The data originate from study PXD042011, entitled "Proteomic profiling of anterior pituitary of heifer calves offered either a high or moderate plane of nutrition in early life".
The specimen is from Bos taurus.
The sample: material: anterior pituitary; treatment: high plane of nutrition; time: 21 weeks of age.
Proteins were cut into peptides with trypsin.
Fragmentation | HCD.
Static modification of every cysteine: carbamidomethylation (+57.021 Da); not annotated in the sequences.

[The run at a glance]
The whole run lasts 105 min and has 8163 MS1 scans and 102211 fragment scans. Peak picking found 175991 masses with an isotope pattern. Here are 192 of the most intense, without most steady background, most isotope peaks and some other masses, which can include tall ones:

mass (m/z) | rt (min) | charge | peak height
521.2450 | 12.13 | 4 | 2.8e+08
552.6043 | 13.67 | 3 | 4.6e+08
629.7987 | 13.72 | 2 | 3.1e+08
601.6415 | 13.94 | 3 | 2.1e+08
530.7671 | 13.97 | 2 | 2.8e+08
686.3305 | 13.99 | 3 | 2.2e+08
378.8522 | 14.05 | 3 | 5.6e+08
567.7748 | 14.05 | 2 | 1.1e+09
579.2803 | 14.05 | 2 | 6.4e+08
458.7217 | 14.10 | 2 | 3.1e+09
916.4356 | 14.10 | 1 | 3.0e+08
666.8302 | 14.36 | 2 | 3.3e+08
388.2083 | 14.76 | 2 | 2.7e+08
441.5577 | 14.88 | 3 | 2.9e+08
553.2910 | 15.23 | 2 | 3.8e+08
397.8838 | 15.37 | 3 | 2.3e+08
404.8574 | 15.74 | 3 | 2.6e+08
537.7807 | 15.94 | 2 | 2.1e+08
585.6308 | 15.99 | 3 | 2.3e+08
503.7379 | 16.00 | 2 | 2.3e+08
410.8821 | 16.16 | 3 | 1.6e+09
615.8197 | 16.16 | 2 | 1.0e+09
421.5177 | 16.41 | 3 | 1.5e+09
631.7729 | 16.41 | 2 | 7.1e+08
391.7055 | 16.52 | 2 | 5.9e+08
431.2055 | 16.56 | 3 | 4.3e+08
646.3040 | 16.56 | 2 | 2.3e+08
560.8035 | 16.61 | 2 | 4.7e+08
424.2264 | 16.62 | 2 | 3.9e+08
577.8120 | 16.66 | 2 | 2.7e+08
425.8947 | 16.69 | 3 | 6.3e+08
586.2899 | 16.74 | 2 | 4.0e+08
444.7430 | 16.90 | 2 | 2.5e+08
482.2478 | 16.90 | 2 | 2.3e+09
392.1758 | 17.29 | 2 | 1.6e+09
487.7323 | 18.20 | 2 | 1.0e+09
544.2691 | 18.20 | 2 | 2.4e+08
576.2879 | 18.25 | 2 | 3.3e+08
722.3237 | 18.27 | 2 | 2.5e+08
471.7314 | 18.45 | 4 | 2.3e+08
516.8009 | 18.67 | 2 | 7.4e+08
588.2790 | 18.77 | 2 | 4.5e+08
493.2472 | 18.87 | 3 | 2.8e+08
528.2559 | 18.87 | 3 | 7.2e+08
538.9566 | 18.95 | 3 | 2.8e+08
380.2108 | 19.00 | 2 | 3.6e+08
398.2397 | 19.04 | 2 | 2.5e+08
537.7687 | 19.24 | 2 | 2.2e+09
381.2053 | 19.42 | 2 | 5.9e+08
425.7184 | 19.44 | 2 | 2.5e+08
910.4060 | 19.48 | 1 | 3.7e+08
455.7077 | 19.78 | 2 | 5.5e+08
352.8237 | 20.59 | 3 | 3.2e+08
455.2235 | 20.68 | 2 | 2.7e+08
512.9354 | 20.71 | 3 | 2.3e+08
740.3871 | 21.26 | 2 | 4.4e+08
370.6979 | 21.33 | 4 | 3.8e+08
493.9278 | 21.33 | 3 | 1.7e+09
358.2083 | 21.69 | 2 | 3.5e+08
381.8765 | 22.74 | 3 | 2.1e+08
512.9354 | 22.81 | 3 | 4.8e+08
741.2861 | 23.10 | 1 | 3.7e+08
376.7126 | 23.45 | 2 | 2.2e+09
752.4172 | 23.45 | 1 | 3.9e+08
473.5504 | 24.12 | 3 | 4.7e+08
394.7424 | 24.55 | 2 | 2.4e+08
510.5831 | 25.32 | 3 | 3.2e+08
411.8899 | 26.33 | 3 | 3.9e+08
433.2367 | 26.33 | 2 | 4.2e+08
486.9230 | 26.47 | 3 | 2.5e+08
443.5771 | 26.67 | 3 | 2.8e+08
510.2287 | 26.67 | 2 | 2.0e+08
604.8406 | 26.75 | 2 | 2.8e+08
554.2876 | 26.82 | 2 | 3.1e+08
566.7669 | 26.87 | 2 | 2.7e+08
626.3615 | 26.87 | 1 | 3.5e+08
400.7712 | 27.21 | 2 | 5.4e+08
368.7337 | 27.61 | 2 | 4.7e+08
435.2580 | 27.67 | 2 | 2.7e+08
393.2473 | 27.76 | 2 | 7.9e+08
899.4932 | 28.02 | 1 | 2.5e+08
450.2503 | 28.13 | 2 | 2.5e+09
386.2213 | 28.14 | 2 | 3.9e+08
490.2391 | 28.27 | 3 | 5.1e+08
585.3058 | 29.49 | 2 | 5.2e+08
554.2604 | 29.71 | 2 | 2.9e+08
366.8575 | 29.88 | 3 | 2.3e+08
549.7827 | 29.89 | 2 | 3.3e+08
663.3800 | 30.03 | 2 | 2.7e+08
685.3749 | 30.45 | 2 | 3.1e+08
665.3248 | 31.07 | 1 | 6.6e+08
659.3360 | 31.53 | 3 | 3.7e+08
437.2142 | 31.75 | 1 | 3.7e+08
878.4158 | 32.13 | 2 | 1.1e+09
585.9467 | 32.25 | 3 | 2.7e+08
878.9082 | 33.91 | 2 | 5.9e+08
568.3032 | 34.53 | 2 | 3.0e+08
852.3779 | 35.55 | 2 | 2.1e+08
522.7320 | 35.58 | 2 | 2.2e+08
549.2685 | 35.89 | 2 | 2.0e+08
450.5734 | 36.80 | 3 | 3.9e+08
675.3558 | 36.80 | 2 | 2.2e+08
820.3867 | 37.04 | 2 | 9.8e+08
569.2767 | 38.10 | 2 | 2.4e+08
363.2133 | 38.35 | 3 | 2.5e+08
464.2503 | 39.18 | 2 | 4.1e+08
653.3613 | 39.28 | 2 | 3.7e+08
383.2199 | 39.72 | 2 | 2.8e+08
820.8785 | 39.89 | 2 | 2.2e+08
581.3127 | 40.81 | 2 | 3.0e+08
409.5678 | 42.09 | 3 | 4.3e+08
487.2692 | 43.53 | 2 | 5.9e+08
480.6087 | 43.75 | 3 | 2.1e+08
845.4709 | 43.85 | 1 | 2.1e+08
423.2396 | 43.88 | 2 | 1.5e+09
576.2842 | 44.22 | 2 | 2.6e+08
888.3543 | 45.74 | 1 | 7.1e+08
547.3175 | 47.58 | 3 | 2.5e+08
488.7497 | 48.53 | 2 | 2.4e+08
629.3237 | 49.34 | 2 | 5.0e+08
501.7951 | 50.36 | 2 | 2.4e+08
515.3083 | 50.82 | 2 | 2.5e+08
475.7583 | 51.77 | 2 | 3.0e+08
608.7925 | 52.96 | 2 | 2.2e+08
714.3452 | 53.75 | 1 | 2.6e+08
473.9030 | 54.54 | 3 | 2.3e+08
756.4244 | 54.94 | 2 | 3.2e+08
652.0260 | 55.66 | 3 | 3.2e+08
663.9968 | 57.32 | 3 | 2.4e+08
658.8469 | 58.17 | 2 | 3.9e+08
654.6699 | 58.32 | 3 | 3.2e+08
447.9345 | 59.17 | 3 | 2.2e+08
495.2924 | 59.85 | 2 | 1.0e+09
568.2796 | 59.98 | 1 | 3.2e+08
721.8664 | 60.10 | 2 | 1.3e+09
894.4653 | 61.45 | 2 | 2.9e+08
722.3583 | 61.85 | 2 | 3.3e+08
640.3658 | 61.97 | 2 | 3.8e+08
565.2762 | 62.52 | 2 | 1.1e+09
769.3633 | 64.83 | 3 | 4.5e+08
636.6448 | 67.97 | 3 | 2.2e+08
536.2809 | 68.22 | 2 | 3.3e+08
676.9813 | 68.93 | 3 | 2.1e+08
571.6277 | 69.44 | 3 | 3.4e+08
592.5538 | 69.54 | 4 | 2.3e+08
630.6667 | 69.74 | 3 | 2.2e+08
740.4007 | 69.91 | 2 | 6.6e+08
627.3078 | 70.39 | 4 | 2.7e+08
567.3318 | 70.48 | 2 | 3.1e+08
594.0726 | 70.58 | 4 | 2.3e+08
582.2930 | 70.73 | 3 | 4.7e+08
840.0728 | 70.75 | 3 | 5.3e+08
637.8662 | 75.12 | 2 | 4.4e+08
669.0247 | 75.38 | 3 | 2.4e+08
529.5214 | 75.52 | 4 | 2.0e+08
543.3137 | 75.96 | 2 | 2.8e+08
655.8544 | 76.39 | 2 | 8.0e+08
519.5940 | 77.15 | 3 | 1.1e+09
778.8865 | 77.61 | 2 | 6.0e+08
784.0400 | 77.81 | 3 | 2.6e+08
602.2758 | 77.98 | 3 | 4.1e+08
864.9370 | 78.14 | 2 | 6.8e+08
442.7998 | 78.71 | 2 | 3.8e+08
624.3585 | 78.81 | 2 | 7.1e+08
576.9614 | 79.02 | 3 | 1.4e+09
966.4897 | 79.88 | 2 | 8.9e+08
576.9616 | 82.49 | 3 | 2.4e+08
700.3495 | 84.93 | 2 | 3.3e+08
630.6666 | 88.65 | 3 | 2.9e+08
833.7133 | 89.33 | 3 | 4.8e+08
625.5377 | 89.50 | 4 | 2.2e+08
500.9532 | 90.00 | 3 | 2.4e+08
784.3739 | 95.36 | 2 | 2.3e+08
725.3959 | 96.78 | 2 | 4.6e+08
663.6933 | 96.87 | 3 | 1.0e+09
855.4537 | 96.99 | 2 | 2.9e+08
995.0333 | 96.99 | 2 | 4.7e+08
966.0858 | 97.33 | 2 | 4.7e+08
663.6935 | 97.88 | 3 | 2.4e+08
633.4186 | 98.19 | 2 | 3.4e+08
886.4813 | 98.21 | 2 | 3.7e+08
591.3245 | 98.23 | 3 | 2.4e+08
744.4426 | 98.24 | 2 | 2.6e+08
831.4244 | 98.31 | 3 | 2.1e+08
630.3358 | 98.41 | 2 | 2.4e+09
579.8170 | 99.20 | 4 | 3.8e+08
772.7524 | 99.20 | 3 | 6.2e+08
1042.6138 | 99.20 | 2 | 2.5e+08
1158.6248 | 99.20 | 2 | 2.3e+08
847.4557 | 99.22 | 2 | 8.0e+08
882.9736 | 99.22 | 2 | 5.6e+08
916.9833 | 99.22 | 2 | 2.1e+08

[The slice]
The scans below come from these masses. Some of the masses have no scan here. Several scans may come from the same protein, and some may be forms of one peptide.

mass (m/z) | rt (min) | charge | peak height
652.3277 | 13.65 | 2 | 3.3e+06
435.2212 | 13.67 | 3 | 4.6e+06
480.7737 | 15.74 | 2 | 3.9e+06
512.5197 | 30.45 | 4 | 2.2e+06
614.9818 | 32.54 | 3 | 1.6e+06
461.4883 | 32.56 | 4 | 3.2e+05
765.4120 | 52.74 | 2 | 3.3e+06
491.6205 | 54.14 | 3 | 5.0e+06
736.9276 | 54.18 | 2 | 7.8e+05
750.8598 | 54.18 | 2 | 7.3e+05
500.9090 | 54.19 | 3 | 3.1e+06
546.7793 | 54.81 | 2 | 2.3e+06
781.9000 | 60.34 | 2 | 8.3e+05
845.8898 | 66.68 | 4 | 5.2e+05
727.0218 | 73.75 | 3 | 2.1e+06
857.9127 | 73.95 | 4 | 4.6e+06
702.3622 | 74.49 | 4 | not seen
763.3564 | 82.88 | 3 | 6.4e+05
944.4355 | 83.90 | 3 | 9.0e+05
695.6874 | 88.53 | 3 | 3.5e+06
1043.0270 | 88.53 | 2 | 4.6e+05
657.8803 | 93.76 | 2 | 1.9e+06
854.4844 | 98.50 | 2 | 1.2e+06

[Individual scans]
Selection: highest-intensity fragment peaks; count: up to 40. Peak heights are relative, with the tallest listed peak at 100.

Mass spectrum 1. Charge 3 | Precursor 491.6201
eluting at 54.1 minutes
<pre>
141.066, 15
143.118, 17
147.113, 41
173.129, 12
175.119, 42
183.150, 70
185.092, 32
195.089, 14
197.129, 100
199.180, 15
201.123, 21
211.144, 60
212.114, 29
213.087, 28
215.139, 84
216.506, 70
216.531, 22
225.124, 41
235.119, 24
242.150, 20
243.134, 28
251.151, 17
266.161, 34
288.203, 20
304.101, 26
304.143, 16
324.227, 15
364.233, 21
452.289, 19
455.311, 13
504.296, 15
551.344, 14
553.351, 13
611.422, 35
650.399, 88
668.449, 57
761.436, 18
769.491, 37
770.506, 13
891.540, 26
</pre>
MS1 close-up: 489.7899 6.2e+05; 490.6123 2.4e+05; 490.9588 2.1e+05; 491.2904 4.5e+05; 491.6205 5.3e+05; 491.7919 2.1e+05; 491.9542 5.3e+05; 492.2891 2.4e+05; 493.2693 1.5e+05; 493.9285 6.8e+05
Annotated peaks: 147.11: y1, 553.35: y5, 650.40: y6, 891.54: y8, 551.34: y10++, 243.13: b2, 761.44: y7-NH3, 225.12: b2-H2O, 215.14: a2, 324.23: PLL internal, 452.29: PLLQ internal, 504.30: PHVAV internal
Best candidate: ELEPLLQPHVAVK, 0.99

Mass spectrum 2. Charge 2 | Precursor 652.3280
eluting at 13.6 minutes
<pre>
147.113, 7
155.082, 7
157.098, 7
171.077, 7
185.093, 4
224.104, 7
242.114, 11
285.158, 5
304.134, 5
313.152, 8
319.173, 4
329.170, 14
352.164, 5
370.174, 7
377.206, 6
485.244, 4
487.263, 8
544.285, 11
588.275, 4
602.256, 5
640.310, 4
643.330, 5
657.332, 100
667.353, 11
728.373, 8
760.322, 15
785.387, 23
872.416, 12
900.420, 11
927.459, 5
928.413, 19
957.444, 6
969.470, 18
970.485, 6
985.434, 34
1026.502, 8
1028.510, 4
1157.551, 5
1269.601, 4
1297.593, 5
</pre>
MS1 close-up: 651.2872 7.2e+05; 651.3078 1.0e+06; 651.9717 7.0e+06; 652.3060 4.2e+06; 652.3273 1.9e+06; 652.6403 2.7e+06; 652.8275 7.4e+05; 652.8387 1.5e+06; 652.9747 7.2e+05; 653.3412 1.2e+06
Annotated peaks: 147.11: y1, 377.21: y3, 785.39: b6, 927.46: b8, 1028.51: b9, 1157.55: b10, 643.33: parent-H2O++
Best candidate: ERQLEEAATEK, 0.90

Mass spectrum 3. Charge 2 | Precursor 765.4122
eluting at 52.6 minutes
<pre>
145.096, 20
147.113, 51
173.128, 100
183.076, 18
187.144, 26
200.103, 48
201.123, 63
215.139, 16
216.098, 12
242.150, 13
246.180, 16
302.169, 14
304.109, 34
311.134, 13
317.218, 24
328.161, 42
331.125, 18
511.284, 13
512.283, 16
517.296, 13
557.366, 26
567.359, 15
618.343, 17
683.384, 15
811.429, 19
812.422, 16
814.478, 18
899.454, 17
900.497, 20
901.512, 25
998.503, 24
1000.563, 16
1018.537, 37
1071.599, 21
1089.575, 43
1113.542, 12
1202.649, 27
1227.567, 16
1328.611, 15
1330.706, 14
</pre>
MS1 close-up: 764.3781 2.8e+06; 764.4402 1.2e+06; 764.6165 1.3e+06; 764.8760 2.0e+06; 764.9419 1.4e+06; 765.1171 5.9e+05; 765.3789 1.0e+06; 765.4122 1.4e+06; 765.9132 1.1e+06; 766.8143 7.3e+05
Annotated peaks: 147.11: y1, 517.30: y4, 618.34: y5, 1018.54: y9, 1089.58: y10, 1202.65: y11, 1330.71: y12, 200.10: b2, 328.16: b3, 512.28: b5, 183.08: b2-NH3, 311.13: b3-NH3
Best candidate: AQQLATDLATLQEK, 0.99

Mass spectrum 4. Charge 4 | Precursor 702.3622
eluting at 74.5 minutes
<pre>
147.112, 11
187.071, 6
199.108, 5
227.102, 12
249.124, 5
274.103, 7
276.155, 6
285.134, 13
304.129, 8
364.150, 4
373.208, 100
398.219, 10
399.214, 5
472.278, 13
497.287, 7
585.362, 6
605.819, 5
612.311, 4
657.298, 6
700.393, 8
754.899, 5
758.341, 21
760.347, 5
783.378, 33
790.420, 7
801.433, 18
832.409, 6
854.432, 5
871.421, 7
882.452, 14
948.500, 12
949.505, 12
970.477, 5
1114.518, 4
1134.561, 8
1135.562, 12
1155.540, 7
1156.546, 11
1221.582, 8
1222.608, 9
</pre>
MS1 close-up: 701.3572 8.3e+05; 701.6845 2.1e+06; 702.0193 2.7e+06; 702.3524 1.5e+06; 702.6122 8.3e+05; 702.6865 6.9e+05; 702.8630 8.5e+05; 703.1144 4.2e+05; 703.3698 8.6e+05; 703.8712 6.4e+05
Annotated peaks: 399.21: y3, 657.30: y5, 758.34: y6, 871.42: y7, 1114.52: y9, 605.82: b10++, 754.90: b13++, 790.42: b14++, 854.43: y15-NH3++
Best candidate: LREFASHLQQLQGALNELTEEHSR, 0.90
Likely co-fragmented peptide: FHLVDGNVSGEFTDLVPEK, 3+, precursor 701.68. Ions: 147.11: y1, 276.16: y2, 285.13: b2, 373.21: y3, 398.22: b3, 472.28: y4, 497.29: b4, 585.36: y5, 612.31: b5, 783.38: b7, 801.43: y7, 882.45: b8, 948.50: y8, 1134.56: y10, 1155.54: b11

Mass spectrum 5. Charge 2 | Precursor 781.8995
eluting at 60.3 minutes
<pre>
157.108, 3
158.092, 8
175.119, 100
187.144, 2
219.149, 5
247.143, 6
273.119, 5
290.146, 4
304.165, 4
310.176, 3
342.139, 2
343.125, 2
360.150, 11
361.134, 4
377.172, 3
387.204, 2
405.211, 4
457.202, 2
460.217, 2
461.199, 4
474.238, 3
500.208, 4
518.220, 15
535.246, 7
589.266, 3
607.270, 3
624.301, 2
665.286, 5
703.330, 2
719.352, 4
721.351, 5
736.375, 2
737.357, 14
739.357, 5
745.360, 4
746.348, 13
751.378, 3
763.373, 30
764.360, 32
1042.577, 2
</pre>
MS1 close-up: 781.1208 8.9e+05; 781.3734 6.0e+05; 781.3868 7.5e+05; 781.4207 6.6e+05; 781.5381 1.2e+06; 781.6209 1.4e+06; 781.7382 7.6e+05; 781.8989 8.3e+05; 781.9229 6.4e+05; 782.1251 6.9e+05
Annotated peaks: 175.12: y1, 157.11: y1-H2O, 158.09: y1-NH3
Best candidate: [-17.0265]-QQDELAQLHASLAR, 0.50

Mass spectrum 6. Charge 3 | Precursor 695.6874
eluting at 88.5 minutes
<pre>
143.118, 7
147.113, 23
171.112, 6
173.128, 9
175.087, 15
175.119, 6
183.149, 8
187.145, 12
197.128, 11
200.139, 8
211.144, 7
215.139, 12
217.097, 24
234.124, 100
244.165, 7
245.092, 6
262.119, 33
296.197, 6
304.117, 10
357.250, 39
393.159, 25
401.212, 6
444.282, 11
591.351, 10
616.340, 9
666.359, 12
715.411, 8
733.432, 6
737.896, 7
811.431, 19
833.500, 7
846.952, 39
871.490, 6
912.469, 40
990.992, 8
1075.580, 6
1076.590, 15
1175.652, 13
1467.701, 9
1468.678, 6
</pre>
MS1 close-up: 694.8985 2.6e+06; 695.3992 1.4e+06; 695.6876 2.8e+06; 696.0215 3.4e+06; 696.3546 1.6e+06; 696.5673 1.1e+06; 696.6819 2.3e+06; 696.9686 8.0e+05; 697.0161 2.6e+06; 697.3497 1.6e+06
Annotated peaks: 147.11: y1, 357.25: y3, 444.28: y4, 591.35: y5, 737.90: y12++, 811.43: y13++, 846.95: y14++, 912.47: y15++, 262.12: b2, 393.16: b3, 245.09: b2-NH3, 234.12: a2, 183.15: PL-CO internal, 211.14: PL internal
Best candidate: NFMAFQVLREEEFSPLK, 0.99

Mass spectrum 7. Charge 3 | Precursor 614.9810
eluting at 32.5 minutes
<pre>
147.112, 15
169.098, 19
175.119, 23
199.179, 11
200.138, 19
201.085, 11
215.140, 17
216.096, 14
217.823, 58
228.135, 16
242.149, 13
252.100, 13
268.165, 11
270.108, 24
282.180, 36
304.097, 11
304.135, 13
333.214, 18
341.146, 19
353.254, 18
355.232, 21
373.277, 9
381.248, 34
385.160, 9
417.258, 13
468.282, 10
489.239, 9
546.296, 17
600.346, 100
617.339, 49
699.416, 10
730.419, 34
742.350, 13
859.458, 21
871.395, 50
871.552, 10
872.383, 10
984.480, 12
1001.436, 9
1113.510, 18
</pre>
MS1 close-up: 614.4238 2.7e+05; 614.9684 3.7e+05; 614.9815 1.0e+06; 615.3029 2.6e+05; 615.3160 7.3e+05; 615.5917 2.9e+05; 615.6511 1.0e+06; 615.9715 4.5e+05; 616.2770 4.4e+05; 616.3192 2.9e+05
Annotated peaks: 147.11: y1, 417.26: y3, 546.30: y4, 617.34: y5, 730.42: y6, 859.46: y7, 742.35: b6, 871.40: b7, 984.48: b8, 1113.51: b9
Best candidate: NNRDELELELAENRK, 0.99

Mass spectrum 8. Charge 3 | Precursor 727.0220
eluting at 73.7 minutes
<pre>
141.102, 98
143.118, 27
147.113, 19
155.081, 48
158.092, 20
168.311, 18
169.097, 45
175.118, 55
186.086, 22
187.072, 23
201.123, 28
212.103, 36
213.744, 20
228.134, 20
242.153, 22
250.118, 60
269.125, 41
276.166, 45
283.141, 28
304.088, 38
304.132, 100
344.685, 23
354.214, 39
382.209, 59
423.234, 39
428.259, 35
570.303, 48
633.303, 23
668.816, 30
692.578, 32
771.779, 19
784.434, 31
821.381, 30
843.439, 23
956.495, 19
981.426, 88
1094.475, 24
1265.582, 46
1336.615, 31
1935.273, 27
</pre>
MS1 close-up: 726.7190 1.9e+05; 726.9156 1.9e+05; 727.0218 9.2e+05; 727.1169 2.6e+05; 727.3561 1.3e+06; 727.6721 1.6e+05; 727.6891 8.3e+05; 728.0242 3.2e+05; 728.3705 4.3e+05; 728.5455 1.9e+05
Annotated peaks: 175.12: y1, 276.17: y2, 423.23: y3, 570.30: y4, 981.43: y7, 1265.58: y10, 633.30: y10++, 1336.62: y11, 668.82: y11++, 169.10: b2, 283.14: b4, 843.44: b9, 158.09: y1-NH3, 141.10: a2, 155.08: PG internal, 186.09: NA internal, 212.10: PGG internal, 228.13: NI internal, 269.13: PGGG internal, 382.21: PGGGL internal
Best candidate: APGGGLLYNAGNICNHFFTR, 0.90

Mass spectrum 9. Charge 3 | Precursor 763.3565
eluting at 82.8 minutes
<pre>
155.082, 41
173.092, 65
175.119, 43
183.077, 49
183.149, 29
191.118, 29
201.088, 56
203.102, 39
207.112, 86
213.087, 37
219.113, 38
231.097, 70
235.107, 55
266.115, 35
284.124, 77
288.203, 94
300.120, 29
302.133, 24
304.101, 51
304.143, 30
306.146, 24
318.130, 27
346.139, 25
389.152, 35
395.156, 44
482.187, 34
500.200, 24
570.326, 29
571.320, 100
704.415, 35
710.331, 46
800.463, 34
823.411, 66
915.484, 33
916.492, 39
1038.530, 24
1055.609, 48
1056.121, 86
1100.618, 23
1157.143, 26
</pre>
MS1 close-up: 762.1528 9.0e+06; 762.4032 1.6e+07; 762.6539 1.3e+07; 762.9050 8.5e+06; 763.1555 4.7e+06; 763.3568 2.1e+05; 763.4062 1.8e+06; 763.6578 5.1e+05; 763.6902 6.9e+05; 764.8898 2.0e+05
Annotated peaks: 175.12: y1, 710.33: y5, 823.41: y6
Best candidate: EHDFFHLDPNNVIMFEQR, 0.60
Likely co-fragmented peptide: EATESFASDPILYRPVAVALDTKGPEIR, 4+, precursor 762.15. Ions: 201.09: b2, 288.20: y2, 302.13: b3, 571.32: y5, 800.46: y7, 915.48: y8

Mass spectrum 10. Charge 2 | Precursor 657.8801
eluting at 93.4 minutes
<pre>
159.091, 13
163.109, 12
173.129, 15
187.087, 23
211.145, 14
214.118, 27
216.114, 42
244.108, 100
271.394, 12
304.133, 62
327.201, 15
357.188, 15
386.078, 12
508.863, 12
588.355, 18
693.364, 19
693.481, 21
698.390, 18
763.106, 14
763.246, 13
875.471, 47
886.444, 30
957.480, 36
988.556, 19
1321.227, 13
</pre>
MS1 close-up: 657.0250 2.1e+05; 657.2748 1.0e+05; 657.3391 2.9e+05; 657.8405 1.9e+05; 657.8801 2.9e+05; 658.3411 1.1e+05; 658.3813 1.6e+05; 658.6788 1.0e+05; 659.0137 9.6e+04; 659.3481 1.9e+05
Annotated peaks: 875.47: y7, 988.56: y8, 214.12: b3, 327.20: b4, 159.09: W immonium
Best candidate: AAALLTWVNSLR, 0.90

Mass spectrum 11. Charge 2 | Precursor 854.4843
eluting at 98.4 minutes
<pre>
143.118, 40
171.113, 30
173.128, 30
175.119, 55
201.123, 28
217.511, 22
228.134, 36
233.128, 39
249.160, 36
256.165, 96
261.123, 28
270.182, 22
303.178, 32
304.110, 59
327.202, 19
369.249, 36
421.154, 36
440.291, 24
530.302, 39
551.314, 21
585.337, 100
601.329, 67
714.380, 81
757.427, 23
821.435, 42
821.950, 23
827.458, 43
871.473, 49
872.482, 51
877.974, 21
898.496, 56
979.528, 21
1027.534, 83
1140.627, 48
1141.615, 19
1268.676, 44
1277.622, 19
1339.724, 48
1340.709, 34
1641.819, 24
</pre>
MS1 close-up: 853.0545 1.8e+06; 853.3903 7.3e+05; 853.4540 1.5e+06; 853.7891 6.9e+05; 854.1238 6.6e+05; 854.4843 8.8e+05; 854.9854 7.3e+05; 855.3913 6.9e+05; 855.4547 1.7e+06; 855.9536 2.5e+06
Annotated peaks: 175.12: y1, 585.34: y5, 714.38: y6, 827.46: y7, 898.50: y8, 1027.53: y9, 1140.63: y10, 1268.68: y11, 1339.72: y12, 256.17: b3, 369.25: b4, 440.29: b5, 551.31: b6-NH3
Best candidate: AALLAQLEALEPEALR, 0.99

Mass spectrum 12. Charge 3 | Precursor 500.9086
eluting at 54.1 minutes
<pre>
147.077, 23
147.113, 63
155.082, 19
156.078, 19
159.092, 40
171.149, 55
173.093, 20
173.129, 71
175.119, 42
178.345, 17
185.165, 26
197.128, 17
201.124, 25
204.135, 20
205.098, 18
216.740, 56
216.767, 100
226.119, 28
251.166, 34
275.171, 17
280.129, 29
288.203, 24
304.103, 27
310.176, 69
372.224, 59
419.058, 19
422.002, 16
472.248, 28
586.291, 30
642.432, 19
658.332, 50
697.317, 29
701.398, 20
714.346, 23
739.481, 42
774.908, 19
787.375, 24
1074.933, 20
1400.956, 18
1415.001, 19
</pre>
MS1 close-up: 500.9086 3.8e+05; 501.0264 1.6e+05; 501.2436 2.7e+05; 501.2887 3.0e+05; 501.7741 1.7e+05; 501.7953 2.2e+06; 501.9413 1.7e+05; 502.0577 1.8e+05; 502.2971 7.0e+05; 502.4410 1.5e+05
Annotated peaks: 147.11: y1, 310.18: y2, 586.29: y4, 714.35: y5, 201.12: b2, 472.25: b4, 658.33: b5, 787.38: b6, 147.08: y2-NH3++, 697.32: y5-NH3, 173.13: a2, 159.09: W immonium
Best candidate: SLRDWEQFEYK, 0.99

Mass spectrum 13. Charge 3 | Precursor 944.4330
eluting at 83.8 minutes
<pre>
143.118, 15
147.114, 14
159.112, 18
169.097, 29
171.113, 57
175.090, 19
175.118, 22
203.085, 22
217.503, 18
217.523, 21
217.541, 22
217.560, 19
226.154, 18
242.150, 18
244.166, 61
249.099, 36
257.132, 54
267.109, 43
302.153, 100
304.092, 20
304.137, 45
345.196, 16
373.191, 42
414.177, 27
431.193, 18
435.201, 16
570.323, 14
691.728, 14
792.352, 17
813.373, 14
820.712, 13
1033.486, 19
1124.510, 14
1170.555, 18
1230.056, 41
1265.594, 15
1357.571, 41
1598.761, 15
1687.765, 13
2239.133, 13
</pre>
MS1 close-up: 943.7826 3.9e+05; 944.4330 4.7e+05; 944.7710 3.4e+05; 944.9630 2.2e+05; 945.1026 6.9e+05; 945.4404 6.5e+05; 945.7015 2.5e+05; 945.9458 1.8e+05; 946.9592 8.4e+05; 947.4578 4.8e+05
Annotated peaks: 175.12: y1, 435.20: y3, 792.35: y6, 1033.49: y8, 1170.56: y9, 1598.76: y13, 1230.06: y22++, 1265.59: y23++, 171.11: b2, 302.15: b3, 373.19: b4, 267.11: y4-NH3++, 143.12: a2, 345.20: a4, 169.10: AP internal, 175.09: AM-CO internal, 203.09: AM internal, 242.15: QI internal
Best candidate: VAMAPDGNGGLYSALEDHQILEDMER, 0.90

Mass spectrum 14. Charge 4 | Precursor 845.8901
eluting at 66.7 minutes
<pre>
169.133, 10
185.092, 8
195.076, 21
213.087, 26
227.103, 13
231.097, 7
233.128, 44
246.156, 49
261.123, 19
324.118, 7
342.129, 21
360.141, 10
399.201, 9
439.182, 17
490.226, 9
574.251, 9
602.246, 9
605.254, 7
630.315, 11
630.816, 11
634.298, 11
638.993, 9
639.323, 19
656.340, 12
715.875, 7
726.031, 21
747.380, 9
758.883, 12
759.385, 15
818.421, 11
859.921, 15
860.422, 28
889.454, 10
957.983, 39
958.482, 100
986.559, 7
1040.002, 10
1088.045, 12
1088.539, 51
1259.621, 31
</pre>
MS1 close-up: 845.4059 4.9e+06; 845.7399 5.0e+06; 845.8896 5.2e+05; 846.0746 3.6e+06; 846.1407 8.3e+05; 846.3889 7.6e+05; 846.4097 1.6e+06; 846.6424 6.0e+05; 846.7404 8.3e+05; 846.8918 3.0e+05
Annotated peaks: 634.30: y5, 747.38: y6, 818.42: y7, 889.45: y8, 1040.00: y18++
Best candidate: AGDRESEWLEEQQGRPFCSTQAALQAMER, 0.60

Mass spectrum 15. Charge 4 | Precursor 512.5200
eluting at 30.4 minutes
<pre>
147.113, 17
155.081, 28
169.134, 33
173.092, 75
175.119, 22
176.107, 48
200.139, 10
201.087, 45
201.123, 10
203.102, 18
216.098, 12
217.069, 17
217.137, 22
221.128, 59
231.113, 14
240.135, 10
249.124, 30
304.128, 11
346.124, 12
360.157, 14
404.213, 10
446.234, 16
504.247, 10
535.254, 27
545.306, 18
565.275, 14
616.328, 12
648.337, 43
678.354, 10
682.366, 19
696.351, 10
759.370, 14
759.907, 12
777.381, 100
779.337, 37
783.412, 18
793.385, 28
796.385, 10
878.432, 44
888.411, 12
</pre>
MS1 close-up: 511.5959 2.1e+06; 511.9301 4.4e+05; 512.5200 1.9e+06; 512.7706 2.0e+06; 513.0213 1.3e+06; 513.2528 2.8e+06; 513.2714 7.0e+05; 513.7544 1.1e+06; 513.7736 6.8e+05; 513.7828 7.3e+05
Annotated peaks: 175.12: y1, 446.23: y4, 545.31: y5, 682.37: y6, 783.41: y7, 759.91: y13++, 616.33: y16+++, 201.09: b2, 173.09: a2
Best candidate: AELSQKVEELHTHVEAAR, 0.90

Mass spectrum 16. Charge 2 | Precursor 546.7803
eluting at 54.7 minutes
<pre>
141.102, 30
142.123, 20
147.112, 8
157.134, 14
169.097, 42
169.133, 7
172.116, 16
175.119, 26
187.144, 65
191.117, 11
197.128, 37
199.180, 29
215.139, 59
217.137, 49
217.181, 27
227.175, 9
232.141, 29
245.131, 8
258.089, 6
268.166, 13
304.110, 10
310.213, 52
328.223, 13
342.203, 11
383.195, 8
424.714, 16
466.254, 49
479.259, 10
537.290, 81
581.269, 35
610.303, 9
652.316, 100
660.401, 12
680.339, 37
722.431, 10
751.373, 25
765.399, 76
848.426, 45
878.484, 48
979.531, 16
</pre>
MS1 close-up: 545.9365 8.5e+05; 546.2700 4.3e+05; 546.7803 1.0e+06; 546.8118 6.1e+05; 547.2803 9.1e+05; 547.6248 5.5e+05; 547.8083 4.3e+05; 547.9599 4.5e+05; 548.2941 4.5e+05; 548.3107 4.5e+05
Annotated peaks: 175.12: y1, 232.14: y2, 581.27: y5, 680.34: y6, 751.37: y7, 848.43: y8, 424.71: y8++, 245.13: b2, 217.14: a2, 268.17: PAV internal
Best candidate: MLPAVSFDGR, 0.99

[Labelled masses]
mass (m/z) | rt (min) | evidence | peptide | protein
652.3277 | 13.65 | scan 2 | ERQLEEAATEK | NUMA1
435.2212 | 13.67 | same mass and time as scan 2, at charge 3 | ERQLEEAATEK | NUMA1
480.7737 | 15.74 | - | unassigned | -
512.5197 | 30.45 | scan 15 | AELSQKVEELHTHVEAAR | NUMA1
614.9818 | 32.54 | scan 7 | NNRDELELELAENRK | NUMA1
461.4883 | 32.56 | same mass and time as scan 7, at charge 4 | NNRDELELELAENRK | NUMA1
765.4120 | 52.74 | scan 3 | AQQLATDLATLQEK | NUMA1
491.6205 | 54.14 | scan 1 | ELEPLLQPHVAVK | UAP1L1
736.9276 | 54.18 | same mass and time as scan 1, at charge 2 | ELEPLLQPHVAVK | UAP1L1
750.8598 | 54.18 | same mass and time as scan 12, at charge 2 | SLRDWEQFEYK | NUMA1
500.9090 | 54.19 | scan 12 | SLRDWEQFEYK | NUMA1
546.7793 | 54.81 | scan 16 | MLPAVSFDGR | UAP1L1
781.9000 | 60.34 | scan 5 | [-17.0265]-QQDELAQLHASLAR (only a guess) | NUMA1, if the peptide is right
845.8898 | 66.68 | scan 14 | AGDRESEWLEEQQGRPFCSTQAALQAMER (uncertain) | NUMA1, if the peptide is right
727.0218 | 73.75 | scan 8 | APGGGLLYNAGNICNHFFTR | UAP1L1
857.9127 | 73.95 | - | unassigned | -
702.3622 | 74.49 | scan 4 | LREFASHLQQLQGALNELTEEHSR | NUMA1
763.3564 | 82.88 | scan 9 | EHDFFHLDPNNVIMFEQR (uncertain) | UAP1L1, if the peptide is right
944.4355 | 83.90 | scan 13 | VAMAPDGNGGLYSALEDHQILEDMER | UAP1L1
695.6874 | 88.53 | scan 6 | NFMAFQVLREEEFSPLK | UAP1L1
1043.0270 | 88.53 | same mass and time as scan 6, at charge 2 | NFMAFQVLREEEFSPLK | UAP1L1
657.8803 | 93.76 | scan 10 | AAALLTWVNSLR | NUMA1
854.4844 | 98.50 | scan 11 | AALLAQLEALEPEALR | UAP1L1

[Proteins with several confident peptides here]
- Scans 1, 6, 8, 11, 13 and 16: 6 peptides of UDP-N-acetylhexosamine pyrophosphorylase-like protein 1 (UAP1L1, A0AAA9TI64). These scans cover residues 32-47, 201-210, 219-244, 319-338, 347-359 and 419-435 of its 529 residues. Scan 9 may belong here too.
- Scans 2, 3, 4, 7, 10, 12 and 15: 7 peptides of Nuclear mitotic apparatus protein 1 (NUMA1, A0ABI0P0E9). These scans cover residues 8-19, 112-122, 227-241, 326-349, 563-573, 645-662 and 894-907 of its 2114 residues. Scans 5 and 14 may belong here too.